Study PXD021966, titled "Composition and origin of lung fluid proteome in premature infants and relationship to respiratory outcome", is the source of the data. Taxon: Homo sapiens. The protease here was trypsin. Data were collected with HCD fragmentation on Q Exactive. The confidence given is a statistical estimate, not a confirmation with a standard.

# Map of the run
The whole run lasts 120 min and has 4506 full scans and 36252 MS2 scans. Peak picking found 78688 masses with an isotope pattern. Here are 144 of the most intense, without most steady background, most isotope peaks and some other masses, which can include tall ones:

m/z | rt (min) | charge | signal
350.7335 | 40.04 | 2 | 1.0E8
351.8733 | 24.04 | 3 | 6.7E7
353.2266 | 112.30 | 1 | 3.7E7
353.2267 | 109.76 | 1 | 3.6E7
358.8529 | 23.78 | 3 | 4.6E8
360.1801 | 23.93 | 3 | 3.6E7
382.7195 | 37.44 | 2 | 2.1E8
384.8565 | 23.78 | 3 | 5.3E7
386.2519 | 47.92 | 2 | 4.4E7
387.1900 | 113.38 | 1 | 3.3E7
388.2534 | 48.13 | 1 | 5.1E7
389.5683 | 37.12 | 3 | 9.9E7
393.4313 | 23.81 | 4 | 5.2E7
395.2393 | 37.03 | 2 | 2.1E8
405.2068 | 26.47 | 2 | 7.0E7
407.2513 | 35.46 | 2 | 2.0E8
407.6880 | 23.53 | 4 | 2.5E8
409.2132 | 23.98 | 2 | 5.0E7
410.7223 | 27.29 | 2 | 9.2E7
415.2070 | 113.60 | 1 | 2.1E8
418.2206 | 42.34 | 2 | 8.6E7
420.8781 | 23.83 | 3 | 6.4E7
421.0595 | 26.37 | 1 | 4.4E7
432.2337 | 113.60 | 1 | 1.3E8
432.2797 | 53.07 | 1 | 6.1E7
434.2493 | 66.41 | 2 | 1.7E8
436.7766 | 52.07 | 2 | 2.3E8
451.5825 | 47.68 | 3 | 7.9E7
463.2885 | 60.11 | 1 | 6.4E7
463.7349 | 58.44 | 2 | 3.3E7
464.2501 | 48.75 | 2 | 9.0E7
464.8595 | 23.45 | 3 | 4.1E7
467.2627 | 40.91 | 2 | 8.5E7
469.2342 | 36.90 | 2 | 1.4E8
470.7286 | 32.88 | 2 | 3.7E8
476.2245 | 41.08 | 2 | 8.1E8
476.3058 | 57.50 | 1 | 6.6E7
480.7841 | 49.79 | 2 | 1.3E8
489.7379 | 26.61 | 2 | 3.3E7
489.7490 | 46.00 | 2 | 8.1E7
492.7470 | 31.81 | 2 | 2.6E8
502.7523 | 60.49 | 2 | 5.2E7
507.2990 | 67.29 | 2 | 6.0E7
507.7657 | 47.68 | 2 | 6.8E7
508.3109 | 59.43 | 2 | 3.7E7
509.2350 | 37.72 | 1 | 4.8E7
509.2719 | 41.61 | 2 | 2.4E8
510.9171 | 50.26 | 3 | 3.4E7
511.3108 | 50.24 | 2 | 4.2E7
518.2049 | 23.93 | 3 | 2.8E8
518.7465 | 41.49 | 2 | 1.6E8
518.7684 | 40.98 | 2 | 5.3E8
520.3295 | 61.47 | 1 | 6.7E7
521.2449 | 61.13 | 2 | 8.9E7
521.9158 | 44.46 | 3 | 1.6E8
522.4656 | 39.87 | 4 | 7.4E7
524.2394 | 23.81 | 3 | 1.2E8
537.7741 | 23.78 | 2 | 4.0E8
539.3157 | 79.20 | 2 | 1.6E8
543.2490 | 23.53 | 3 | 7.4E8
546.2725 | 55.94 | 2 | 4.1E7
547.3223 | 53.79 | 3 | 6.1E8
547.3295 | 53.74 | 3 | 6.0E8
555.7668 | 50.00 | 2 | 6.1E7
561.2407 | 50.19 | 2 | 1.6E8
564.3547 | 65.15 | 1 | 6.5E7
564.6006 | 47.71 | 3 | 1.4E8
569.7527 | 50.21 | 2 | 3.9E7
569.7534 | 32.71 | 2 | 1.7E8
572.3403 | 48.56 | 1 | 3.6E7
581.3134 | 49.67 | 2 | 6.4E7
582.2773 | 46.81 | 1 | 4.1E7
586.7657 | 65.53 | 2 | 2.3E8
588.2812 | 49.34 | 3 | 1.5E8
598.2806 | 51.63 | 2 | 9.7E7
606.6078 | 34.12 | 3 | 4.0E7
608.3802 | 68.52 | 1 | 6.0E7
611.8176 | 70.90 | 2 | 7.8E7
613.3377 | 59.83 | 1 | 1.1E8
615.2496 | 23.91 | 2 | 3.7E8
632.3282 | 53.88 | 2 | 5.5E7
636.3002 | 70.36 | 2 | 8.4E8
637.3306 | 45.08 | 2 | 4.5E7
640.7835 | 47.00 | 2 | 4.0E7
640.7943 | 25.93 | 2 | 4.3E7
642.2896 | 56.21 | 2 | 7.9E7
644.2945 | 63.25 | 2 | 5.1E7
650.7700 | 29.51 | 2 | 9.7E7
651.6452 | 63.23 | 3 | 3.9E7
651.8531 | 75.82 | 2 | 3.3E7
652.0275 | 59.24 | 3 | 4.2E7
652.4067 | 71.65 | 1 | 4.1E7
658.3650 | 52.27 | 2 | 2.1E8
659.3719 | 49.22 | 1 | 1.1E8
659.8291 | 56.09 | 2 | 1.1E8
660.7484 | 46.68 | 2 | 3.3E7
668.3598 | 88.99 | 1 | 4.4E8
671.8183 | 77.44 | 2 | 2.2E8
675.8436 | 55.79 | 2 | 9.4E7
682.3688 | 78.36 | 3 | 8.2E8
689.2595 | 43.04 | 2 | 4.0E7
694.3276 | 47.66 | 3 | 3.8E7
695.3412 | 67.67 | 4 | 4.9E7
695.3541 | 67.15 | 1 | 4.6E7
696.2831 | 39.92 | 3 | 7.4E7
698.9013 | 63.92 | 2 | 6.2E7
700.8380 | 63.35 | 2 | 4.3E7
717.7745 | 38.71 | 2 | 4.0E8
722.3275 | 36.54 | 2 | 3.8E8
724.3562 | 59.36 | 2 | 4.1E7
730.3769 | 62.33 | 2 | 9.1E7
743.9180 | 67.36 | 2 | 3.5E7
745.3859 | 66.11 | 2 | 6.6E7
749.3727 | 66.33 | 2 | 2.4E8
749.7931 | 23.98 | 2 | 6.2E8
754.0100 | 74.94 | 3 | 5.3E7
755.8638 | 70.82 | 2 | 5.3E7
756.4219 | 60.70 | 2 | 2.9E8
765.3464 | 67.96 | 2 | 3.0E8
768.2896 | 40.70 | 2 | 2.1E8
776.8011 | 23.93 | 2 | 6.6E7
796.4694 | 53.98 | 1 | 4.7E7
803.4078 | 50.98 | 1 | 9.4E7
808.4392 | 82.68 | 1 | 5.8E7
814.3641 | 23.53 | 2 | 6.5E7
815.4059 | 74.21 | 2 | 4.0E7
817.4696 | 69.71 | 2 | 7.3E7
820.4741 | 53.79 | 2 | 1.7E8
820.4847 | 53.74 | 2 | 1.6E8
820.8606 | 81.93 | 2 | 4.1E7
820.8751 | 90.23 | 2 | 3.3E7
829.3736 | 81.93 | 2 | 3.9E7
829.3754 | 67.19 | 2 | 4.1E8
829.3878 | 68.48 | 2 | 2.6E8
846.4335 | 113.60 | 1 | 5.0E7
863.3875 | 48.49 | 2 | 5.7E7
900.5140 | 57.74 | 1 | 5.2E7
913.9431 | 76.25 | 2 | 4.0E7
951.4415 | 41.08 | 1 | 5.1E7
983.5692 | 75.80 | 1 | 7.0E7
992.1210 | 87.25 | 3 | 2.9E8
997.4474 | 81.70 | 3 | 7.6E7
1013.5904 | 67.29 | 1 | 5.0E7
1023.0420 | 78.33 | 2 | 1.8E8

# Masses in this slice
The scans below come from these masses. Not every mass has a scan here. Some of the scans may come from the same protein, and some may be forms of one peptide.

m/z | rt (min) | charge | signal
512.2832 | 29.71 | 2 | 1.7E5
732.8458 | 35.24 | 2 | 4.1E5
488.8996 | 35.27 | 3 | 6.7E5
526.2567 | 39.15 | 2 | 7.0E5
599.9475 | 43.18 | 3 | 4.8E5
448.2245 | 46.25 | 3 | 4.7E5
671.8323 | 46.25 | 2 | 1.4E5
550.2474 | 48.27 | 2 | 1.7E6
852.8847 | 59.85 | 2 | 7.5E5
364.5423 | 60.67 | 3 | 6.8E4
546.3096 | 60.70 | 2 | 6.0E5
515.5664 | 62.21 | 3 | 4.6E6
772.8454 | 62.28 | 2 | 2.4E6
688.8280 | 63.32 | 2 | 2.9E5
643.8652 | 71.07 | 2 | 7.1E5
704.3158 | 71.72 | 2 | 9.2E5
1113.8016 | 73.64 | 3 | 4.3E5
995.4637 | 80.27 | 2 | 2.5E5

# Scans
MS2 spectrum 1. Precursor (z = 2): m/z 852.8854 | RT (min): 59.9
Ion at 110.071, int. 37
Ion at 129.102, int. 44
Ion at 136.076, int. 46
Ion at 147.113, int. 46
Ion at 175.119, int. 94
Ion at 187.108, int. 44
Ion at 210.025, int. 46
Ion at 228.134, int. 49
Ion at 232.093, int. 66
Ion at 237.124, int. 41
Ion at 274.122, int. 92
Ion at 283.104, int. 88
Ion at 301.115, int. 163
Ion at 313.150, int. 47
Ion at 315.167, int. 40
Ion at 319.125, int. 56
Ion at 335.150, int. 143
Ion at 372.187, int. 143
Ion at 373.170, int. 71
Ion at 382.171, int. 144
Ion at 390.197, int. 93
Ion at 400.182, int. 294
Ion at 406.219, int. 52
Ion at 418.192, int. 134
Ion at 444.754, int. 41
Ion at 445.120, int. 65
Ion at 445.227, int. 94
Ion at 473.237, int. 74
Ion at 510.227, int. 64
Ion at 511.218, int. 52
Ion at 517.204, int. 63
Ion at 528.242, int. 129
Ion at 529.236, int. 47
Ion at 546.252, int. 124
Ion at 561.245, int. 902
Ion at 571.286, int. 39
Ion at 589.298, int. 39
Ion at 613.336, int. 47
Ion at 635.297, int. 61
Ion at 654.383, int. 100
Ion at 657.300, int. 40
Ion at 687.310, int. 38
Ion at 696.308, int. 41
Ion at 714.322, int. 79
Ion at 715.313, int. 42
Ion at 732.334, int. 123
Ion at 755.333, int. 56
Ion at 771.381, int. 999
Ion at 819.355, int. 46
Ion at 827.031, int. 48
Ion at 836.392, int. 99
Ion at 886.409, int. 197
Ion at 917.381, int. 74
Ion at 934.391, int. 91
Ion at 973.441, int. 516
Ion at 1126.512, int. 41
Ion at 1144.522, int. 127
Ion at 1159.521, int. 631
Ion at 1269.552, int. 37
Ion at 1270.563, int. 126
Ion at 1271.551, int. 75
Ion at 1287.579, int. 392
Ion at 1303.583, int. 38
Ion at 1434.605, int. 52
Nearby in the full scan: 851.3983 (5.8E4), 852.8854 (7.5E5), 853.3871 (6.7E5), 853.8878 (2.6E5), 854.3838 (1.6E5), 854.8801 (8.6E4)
Ions assigned: 175.12: y1, 335.15: y2, 561.25: y4, 771.38: y6, 886.41: y7, 973.44: y8, 1159.52: y9, 1287.58: y10, 232.09: b3, 319.13: b4, 418.19: b5, 546.25: b6, 732.33: b7, 934.39: b9, 1144.52: b11, 657.30: y5-NH3, 1270.56: y10-NH3, 301.12: b4-H2O, 400.18: b5-H2O, 528.24: b6-H2O, 714.32: b7-H2O, 1126.51: b11-H2O, 390.20: a5, 187.11: internal SV, 228.13: internal VQ, 315.17: internal SVQ, 517.20: internal QWSD
Matches:
  SGSSVQWSDPLPEC(cam)R (99%)

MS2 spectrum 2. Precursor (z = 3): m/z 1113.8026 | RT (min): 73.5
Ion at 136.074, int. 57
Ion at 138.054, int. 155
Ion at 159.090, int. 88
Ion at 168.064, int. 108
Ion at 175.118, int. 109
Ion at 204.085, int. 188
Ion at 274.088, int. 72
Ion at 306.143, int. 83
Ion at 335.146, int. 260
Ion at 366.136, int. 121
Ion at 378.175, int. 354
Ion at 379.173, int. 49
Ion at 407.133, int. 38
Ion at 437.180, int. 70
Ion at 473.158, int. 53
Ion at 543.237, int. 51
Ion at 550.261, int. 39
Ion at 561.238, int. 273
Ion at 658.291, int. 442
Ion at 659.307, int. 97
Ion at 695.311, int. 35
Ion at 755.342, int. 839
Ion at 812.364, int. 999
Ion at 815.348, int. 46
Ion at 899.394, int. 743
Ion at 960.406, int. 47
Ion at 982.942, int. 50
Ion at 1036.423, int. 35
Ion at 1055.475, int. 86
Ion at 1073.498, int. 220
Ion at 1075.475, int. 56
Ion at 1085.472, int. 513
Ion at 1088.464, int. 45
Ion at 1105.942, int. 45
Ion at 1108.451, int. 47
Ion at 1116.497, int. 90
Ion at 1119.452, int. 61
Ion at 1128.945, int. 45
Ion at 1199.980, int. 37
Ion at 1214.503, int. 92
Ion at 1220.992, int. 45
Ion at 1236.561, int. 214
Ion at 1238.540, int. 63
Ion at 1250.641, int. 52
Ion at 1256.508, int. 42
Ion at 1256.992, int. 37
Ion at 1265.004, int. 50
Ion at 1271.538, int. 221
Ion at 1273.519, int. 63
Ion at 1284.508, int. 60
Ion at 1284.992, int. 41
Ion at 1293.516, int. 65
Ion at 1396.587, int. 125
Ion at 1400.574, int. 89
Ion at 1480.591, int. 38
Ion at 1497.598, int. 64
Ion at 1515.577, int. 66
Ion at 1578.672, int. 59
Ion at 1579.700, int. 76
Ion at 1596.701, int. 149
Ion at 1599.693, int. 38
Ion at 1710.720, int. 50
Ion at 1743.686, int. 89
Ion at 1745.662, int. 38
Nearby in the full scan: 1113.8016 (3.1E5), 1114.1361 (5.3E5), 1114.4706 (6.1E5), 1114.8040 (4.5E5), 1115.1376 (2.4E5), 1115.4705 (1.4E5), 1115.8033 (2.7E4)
Ions assigned: 175.12: y1, 335.15: y2, 561.24: y4, 658.29: y5, 755.34: y6, 378.18: y6++, 812.36: y7, 899.39: y8, 1085.47: y9, 543.24: y9++, 1214.50: y10, 1271.54: y11, 1400.57: y12, 1743.69: y15, 306.14: b3, 437.18: b4, 550.26: b5, 960.41: b9, 1073.50: b10, 1236.56: b11, 1396.59: b12, 1596.70: b14, 1220.99: b21++, 1497.60: y13-H2O, 1119.45: b20-NH3++, 1284.51: b23-NH3++, 473.16: internal NNDE, 136.07: immonium Y, 159.09: immonium W
Matches:
  GFTMIGEHSIYC(cam)TVNNDEGEWSGPPPEC(cam)R (99%)

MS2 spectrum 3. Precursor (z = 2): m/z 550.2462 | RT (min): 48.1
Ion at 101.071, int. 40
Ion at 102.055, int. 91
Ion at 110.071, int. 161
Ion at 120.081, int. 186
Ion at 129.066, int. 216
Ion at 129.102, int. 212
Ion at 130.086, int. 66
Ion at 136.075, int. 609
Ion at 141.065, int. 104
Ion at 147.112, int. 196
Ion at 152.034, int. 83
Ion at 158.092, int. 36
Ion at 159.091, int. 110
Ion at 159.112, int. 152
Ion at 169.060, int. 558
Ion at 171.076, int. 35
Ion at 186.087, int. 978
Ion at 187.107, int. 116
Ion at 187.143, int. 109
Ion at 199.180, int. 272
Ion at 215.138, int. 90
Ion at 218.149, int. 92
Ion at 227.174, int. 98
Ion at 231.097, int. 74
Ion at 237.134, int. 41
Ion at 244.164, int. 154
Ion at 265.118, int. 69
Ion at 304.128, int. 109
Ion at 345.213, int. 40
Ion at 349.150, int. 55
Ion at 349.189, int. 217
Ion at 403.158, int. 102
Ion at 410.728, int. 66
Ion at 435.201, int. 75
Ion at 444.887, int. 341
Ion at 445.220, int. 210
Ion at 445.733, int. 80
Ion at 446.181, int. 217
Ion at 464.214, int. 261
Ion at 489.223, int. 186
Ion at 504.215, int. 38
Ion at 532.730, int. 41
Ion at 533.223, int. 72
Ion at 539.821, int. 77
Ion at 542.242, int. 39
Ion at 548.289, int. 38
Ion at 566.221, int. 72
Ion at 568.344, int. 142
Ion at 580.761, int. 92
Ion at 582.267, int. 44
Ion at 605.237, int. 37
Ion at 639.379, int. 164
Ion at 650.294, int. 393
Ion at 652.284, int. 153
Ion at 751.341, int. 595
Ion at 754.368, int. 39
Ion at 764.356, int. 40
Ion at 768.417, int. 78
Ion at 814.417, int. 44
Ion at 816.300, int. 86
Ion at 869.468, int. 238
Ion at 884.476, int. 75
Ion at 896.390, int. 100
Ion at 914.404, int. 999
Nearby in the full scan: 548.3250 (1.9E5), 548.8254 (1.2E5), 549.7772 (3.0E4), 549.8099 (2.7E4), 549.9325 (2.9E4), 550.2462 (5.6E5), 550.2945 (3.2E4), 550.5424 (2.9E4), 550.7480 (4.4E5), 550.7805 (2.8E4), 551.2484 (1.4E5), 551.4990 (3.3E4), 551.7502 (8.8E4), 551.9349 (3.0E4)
Ions assigned: 147.11: y1, 218.15: y2, 349.19: y3, 464.21: y4, 650.29: y5, 751.34: y6, 914.40: y7, 186.09: b2, 349.15: b3, 129.10: y1-H2O, 130.09: y1-NH3, 896.39: y7-H2O, 169.06: b2-NH3, 158.09: a2, 265.12: internal YT, 403.16: internal TWD, 566.22: internal YTWD, 101.07: immonium Q, 136.08: immonium Y, 159.09: immonium W
Matches:
  GQYTWDMAK (99%)

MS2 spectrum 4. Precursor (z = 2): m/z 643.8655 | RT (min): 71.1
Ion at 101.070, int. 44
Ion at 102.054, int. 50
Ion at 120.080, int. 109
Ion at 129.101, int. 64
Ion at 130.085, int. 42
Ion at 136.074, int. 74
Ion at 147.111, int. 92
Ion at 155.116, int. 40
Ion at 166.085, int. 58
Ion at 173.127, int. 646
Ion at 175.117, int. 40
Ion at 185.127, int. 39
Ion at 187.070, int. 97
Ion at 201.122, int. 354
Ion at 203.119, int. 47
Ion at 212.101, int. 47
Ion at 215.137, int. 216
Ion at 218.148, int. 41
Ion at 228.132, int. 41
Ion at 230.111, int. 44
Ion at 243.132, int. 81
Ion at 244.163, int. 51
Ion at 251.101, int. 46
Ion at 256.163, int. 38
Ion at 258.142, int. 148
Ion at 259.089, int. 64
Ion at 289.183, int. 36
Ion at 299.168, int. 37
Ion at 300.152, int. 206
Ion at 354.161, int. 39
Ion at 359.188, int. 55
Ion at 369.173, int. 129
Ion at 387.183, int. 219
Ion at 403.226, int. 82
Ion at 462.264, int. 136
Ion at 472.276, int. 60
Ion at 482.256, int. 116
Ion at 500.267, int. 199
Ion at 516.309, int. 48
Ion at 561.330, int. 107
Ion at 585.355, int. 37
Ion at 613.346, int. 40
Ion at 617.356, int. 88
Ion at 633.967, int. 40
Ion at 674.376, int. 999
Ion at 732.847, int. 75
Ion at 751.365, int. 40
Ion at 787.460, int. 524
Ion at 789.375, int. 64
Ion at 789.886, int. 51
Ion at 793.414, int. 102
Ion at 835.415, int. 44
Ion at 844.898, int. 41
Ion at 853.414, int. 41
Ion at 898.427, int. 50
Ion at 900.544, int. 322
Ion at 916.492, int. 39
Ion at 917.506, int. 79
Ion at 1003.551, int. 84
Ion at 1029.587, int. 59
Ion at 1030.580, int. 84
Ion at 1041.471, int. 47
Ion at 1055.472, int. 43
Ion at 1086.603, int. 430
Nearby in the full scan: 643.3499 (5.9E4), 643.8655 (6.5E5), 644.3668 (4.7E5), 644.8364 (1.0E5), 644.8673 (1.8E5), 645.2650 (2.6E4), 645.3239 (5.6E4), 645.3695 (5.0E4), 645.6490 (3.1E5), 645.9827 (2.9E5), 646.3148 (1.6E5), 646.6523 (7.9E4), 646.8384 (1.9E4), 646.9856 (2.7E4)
Ions assigned: 147.11: y1, 218.15: y2, 289.18: y3, 403.23: y4, 516.31: y5, 617.36: y6, 674.38: y7, 787.46: y8, 900.54: y9, 1029.59: y10, 1086.60: y11, 201.12: b2, 258.14: b3, 387.18: b4, 500.27: b5, 613.35: b6, 129.10: y1-H2O, 130.09: y1-NH3, 369.17: b4-H2O, 482.26: b5-H2O, 173.13: a2, 359.19: a4, 585.36: a6, 187.07: internal GE, 215.14: internal TL, 228.13: internal LN, 243.13: internal EL, 299.17: internal LNA, 300.15: internal LGE, 102.05: immonium E
Matches:
  SLGELIGTLNAAK (99%)

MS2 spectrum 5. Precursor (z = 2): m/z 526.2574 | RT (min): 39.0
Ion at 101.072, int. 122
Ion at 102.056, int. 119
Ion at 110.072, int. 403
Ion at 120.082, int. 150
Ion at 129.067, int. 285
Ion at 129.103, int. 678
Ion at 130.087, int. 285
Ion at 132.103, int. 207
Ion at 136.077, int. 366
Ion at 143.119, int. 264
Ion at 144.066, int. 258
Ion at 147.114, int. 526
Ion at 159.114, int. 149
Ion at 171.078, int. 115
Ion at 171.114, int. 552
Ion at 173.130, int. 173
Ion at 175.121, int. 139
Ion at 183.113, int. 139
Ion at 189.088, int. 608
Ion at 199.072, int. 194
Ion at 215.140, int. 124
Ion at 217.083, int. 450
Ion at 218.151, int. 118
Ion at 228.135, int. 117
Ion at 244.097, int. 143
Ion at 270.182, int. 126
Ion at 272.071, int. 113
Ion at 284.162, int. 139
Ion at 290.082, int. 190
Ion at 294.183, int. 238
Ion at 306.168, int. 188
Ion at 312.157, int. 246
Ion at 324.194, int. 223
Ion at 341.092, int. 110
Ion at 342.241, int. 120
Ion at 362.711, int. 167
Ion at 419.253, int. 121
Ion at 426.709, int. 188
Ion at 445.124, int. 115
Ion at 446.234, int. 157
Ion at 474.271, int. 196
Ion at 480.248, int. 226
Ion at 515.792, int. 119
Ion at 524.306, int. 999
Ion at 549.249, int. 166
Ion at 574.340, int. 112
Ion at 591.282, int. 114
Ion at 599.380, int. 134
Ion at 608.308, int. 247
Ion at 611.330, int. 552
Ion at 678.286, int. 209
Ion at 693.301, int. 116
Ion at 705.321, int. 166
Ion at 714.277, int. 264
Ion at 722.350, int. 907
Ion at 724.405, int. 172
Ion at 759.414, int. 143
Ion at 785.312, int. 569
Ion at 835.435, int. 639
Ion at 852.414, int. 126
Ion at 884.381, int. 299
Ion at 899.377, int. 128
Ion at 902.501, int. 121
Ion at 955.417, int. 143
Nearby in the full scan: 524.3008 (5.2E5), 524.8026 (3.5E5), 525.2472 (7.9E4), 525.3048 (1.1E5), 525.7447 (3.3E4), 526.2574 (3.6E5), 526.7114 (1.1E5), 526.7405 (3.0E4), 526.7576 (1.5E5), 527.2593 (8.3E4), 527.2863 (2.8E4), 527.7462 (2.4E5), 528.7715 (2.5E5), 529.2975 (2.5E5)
Ions assigned: 147.11: y1, 294.18: y2, 480.25: y4, 608.31: y5, 722.35: y6, 835.44: y7, 217.08: b2, 129.10: y1-H2O, 130.09: y1-NH3, 591.28: y5-NH3, 705.32: y6-NH3, 199.07: b2-H2O, 312.16: b3-H2O, 189.09: a2, 101.07: immonium Q, 102.06: immonium E, 120.08: immonium F
Matches:
  DTLNQGEFK (99%)

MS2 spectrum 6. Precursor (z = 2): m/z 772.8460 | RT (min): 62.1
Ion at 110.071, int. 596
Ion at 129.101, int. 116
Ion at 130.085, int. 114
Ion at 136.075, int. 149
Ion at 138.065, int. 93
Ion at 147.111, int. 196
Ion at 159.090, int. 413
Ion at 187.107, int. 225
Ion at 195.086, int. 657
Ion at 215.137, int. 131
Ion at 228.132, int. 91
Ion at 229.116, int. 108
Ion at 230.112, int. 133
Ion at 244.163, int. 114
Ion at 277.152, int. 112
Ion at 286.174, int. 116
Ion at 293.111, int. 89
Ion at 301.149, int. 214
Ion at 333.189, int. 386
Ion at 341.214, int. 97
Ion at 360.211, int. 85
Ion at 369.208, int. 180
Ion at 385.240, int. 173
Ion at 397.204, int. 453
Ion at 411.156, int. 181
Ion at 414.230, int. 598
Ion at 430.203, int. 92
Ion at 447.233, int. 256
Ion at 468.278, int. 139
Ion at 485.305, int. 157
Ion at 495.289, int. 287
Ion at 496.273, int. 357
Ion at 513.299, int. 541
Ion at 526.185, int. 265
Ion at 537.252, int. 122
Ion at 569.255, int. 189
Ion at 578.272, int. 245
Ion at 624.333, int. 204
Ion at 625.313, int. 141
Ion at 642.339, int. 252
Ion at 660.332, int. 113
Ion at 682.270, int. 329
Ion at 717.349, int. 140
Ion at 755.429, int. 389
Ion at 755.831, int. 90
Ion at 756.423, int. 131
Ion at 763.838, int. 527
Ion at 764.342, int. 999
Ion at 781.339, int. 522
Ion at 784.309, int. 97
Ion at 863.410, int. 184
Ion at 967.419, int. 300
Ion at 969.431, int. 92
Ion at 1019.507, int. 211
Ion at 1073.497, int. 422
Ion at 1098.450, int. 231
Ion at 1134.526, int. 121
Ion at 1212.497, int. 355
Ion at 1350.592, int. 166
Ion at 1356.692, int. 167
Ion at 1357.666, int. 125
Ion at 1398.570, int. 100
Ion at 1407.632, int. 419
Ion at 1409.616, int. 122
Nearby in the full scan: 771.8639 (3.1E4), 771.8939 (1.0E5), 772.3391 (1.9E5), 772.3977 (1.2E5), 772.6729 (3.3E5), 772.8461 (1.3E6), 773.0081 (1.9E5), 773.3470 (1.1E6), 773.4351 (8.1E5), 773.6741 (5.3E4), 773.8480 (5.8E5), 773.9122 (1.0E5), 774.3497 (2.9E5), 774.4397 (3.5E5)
Ions assigned: 147.11: y1, 333.19: y2, 447.23: y3, 578.27: y4, 764.34: y5, 863.41: y6, 1019.51: y8, 1134.53: y9, 1350.59: y11, 1407.63: y12, 195.09: b2, 411.16: b4, 526.19: b5, 682.27: b7, 781.34: b8, 967.42: b9, 1098.45: b10, 1212.50: b11, 1398.57: b12, 129.10: y1-H2O, 130.09: y1-NH3, 430.20: y3-NH3, 763.84: parent-H2O++, 110.07: immonium H, 159.09: immonium W
Matches:
  HGTDDGVVWMNWK (99%)

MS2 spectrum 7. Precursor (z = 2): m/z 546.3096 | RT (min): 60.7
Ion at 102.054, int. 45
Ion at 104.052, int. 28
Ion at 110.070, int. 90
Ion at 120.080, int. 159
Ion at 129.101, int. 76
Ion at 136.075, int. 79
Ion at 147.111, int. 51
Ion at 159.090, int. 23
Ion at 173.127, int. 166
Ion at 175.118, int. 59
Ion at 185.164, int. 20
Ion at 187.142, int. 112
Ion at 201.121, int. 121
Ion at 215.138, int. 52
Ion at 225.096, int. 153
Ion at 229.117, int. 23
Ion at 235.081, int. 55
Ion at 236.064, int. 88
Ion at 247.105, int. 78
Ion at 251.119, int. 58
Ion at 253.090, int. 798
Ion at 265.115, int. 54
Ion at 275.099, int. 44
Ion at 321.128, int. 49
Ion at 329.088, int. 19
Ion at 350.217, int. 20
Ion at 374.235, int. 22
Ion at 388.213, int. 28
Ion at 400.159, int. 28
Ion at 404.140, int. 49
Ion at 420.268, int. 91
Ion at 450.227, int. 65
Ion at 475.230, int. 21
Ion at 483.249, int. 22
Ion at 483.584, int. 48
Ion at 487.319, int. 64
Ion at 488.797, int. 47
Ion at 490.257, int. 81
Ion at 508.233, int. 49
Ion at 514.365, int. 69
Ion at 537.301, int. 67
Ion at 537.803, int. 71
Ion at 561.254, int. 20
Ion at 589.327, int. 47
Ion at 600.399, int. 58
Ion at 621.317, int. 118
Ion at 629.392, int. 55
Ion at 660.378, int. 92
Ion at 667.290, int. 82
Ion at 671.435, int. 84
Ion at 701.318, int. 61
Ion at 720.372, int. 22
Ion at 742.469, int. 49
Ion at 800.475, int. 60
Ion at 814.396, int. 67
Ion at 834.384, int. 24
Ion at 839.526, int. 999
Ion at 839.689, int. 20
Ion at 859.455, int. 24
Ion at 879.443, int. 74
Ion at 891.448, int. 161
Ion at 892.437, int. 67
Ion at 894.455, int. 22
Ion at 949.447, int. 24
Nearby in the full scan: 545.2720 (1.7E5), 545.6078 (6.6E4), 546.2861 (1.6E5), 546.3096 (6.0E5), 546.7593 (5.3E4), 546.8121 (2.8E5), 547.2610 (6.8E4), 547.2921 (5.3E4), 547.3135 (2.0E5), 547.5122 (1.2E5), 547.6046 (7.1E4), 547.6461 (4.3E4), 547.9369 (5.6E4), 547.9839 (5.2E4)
Ions assigned: 175.12: y1, 514.37: y4, 629.39: y5, 742.47: y6, 839.53: y7, 420.27: y7++, 488.80: y8++, 253.09: b2, 235.08: b2-H2O, 225.10: a2, 537.30: parent-H2O++, 201.12: internal ID-CO, 229.12: internal ID, 110.07: immonium H, 537.80: parent-H2O++ isotope
Matches:
  DHPIDLLLR (99%)

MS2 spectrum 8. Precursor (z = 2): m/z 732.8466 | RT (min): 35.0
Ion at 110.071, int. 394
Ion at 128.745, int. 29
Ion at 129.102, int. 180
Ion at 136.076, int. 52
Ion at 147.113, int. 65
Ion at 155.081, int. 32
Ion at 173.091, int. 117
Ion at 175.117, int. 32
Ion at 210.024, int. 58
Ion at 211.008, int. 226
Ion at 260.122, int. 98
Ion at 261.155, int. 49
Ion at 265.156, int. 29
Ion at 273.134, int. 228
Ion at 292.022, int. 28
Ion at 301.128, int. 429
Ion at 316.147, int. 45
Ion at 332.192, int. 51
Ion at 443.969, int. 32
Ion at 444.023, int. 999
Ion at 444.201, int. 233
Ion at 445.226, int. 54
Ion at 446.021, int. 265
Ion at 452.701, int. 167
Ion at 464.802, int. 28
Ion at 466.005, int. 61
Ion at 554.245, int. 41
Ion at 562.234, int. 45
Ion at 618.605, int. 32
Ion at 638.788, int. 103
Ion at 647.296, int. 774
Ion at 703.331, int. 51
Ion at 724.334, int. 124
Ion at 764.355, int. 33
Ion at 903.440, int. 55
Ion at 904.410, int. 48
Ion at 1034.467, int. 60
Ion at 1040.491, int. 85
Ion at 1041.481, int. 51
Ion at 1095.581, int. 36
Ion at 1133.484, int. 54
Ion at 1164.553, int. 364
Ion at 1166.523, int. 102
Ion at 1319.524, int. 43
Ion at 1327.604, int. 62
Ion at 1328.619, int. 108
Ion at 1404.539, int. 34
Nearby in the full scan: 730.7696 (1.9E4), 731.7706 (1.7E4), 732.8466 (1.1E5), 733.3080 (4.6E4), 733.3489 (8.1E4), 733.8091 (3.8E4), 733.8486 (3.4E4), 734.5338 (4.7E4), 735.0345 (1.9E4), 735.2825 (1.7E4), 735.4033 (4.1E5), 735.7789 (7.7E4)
Ions assigned: 147.11: y1, 261.16: y2, 332.19: y3, 703.33: y6, 903.44: y8, 1164.55: y11, 1327.60: y12, 301.13: b2, 562.23: b5, 1133.48: b10, 129.10: y1-H2O, 444.20: y4-NH3, 273.13: a2, 724.33: parent-NH3++, 110.07: immonium H, 136.08: immonium Y
Matches:
  HYGGFTVQNEANK (99%)

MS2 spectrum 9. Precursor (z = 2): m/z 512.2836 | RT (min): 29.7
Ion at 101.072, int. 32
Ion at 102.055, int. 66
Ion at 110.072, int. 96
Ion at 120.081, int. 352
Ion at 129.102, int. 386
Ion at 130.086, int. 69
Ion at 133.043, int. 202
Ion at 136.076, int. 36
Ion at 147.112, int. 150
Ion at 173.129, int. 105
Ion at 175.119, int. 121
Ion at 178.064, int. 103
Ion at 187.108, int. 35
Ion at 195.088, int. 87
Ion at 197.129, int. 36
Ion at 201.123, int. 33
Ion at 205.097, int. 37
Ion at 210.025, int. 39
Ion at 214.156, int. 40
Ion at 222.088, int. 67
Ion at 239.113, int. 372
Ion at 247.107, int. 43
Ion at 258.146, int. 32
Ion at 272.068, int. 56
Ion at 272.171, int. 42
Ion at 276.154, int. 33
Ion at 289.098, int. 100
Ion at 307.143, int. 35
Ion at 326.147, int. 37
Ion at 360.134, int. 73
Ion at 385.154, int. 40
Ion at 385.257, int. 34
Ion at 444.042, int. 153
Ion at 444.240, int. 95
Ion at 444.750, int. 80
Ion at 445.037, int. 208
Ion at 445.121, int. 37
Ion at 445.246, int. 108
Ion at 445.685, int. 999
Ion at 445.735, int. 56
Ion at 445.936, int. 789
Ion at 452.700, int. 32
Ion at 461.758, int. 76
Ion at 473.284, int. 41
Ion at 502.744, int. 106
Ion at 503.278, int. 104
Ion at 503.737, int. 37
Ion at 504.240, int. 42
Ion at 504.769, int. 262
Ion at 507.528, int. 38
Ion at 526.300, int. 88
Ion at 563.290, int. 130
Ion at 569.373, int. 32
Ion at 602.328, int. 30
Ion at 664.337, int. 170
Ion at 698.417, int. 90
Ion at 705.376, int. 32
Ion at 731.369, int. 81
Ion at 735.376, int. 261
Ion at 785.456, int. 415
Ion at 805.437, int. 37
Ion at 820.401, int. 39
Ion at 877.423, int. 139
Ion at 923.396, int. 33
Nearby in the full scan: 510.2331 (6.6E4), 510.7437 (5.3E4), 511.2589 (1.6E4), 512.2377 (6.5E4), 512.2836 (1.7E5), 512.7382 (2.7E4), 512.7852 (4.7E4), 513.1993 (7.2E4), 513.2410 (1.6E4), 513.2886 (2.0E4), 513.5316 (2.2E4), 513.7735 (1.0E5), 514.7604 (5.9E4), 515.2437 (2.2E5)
Ions assigned: 175.12: y1, 385.26: y3, 569.37: y5, 698.42: y6, 785.46: y7, 461.76: y8++, 239.11: b2, 326.15: b3, 503.28: parent-H2O++, 102.06: immonium E, 110.07: immonium H
Matches:
  THSELAPLR (99%)

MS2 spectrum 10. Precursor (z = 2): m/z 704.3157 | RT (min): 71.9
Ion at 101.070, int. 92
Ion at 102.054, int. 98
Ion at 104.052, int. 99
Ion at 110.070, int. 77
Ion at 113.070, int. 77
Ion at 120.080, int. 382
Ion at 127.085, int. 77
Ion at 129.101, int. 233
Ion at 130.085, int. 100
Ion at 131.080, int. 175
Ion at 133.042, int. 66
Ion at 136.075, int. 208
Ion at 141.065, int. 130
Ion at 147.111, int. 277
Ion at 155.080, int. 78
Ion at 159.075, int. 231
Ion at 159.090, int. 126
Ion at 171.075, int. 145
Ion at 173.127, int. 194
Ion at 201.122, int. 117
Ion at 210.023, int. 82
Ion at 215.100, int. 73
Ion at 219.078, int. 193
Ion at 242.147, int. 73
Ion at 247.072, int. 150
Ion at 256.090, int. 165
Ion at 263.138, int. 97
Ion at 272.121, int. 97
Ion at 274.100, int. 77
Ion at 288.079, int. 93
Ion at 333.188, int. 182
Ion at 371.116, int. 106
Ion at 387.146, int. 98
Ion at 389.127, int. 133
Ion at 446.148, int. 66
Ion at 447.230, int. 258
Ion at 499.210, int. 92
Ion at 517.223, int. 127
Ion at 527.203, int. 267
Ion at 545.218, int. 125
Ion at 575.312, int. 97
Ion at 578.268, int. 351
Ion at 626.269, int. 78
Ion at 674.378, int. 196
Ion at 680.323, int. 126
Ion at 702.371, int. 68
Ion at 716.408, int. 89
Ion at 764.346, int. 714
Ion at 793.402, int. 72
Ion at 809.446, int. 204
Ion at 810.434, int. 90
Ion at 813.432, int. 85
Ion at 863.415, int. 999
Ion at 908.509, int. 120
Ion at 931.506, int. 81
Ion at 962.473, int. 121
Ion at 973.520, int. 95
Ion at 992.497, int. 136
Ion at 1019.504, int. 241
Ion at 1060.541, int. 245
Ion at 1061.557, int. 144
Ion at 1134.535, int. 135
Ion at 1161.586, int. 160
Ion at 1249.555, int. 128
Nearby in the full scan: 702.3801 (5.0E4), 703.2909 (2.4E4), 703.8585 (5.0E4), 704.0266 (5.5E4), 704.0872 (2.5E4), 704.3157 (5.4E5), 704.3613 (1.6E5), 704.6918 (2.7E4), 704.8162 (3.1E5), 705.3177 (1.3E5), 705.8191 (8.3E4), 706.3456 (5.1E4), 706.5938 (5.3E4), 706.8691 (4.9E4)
Against scan 6, the neutral mass is about 137.06 Da lighter. The peaks in common include scan 6's y1, y2, y3, y4, y5, y6, y8 and y9. Shifted by that mass: that scan's b4 to 274.10 (b3 here), b5 to 389.13 (b4 here), b7 to 545.22 (b6 here).
Ions assigned: 147.11: y1, 333.19: y2, 447.23: y3, 578.27: y4, 764.35: y5, 863.42: y6, 962.47: y7, 1019.50: y8, 1134.54: y9, 1249.56: y10, 159.08: b2, 274.10: b3, 389.13: b4, 446.15: b5, 545.22: b6, 129.10: y1-H2O, 130.09: y1-NH3, 141.07: b2-H2O, 256.09: b3-H2O, 371.12: b4-H2O, 527.20: b6-H2O, 626.27: b7-H2O, 131.08: a2, 517.22: a6, 272.12: internal DGV, 288.08: internal DDG, 387.15: internal DDGV, 104.05: immonium M, 159.09: immonium W
Matches:
  GTDDGVVWMNWK (99%)

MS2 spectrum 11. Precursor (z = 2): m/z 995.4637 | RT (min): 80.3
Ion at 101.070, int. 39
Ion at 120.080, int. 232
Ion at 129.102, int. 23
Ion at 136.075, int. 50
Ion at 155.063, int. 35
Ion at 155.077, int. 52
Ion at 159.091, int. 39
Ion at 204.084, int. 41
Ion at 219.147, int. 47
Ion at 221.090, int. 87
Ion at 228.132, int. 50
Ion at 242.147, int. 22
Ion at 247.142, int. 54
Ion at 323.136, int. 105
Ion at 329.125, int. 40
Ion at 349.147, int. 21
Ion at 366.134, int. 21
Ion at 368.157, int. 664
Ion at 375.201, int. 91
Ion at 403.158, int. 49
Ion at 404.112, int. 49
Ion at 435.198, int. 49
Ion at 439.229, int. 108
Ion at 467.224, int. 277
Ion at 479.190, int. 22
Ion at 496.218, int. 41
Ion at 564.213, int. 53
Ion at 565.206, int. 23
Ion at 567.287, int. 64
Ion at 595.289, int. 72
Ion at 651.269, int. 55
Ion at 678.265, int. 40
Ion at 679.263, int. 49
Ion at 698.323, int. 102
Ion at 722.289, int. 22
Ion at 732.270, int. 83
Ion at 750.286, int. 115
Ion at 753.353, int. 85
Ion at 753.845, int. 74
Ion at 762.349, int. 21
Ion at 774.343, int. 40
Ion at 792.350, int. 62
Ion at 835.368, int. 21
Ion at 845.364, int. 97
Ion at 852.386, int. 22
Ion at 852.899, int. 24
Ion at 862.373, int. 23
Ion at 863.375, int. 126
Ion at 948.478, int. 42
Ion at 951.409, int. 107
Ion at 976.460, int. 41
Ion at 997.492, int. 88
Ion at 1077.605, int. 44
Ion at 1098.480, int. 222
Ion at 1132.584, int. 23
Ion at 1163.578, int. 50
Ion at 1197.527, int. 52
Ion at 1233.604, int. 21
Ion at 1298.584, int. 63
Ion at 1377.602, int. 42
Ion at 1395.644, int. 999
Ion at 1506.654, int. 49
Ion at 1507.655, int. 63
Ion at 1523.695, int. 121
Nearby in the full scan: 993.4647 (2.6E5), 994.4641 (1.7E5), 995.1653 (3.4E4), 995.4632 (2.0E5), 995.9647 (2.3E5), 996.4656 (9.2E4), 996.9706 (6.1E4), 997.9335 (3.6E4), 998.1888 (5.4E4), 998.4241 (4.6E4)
Ions assigned: 435.20: y3, 651.27: y5, 951.41: y8, 1098.48: y9, 1298.58: y11, 1395.64: y12, 698.32: y12++, 1523.70: y13, 762.35: y13++, 221.09: b2, 368.16: b3, 467.22: b4, 595.29: b5, 753.35: y13-H2O++, 753.85: y13-NH3++, 439.23: a4, 567.29: a5, 219.15: internal FV-CO, 228.13: internal VQ, 247.14: internal FV, 349.15: internal FSN, 375.20: internal FVQ, 101.07: immonium Q, 120.08: immonium F, 136.08: immonium Y
Matches:
  GYFVQPTVFSNVTDEMR (99%)

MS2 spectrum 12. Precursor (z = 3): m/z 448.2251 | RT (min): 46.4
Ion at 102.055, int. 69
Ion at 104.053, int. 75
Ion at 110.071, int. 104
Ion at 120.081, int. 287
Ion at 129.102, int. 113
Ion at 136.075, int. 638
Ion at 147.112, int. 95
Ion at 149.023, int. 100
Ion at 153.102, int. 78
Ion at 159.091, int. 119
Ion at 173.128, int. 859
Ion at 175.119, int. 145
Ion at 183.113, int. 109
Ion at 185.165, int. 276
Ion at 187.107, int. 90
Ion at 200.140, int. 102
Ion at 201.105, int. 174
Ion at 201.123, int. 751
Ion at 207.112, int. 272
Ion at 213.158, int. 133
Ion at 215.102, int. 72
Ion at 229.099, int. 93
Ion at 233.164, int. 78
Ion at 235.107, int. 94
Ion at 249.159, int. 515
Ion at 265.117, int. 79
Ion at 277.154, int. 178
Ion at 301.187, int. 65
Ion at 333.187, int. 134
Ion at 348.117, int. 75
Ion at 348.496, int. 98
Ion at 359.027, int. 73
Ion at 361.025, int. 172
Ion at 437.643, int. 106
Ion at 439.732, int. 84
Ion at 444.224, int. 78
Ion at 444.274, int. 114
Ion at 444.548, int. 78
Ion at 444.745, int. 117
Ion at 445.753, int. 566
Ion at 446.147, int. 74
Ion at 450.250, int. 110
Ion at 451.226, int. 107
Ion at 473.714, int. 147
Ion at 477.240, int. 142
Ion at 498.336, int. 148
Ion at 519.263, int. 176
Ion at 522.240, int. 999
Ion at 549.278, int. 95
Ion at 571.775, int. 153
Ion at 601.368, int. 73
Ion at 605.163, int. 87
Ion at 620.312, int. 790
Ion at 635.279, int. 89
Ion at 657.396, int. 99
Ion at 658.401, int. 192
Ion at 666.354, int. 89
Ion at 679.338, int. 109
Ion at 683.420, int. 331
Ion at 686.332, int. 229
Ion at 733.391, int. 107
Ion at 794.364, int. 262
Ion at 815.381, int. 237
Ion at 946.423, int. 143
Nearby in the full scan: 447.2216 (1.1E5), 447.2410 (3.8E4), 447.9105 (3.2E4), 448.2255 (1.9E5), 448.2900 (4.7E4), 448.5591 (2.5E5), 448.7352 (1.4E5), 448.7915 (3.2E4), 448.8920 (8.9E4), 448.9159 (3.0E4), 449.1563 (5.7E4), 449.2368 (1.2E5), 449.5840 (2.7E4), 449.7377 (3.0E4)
Ions assigned: 175.12: y1, 549.28: y4, 686.33: y5, 815.38: y6, 946.42: y7, 473.71: y7++, 522.24: y8++, 348.50: y8+++, 571.78: y9++, 201.12: b2, 183.11: b2-H2O, 173.13: a2, 102.06: immonium E, 104.05: immonium M, 110.07: immonium H
Matches:
  SLVPMEHC(cam)ITR (99%)

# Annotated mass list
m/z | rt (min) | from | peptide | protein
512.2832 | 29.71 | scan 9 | THSELAPLR | SPARCL1
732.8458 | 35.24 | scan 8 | HYGGFTVQNEANK | FGB
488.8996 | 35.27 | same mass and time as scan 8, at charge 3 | HYGGFTVQNEANK | FGB
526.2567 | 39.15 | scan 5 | DTLNQGEFK | S100A9
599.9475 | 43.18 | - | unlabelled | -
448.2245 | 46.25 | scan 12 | SLVPMEHC(cam)ITR | SPARCL1
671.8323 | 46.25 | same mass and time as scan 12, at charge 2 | SLVPMEHC(cam)ITR | SPARCL1
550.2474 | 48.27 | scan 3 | GQYTWDMAK | FGB
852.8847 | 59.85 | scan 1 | SGSSVQWSDPLPEC(cam)R | CD55
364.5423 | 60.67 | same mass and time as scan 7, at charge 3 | DHPIDLLLR | SPARCL1
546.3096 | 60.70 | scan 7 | DHPIDLLLR | SPARCL1
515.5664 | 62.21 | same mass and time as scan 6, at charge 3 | HGTDDGVVWMNWK | FGB
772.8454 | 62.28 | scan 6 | HGTDDGVVWMNWK | FGB
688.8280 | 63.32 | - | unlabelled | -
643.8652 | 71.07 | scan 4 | SLGELIGTLNAAK | TPI1
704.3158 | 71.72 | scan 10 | GTDDGVVWMNWK | FGB
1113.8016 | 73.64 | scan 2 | GFTMIGEHSIYC(cam)TVNNDEGEWSGPPPEC(cam)R | CD55
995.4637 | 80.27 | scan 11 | GYFVQPTVFSNVTDEMR | ALDH1A1

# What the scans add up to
- Scans 1 and 2: 2 peptides of Complement decay-accelerating factor (CD55, P08174). These scans cover residues 207-221 and 256-284 of its 381 residues.
- Scans 3, 6, 8 and 10: 4 peptides of Fibrinogen beta chain (FGB, P02675). These scans cover residues 355-367 and 450-471 of its 491 residues.
- Scans 7, 9 and 12: 3 peptides of SPARC-like protein 1 (SPARCL1, Q14515). These scans cover residues 571-579, 609-617 and 619-629 of its 664 residues.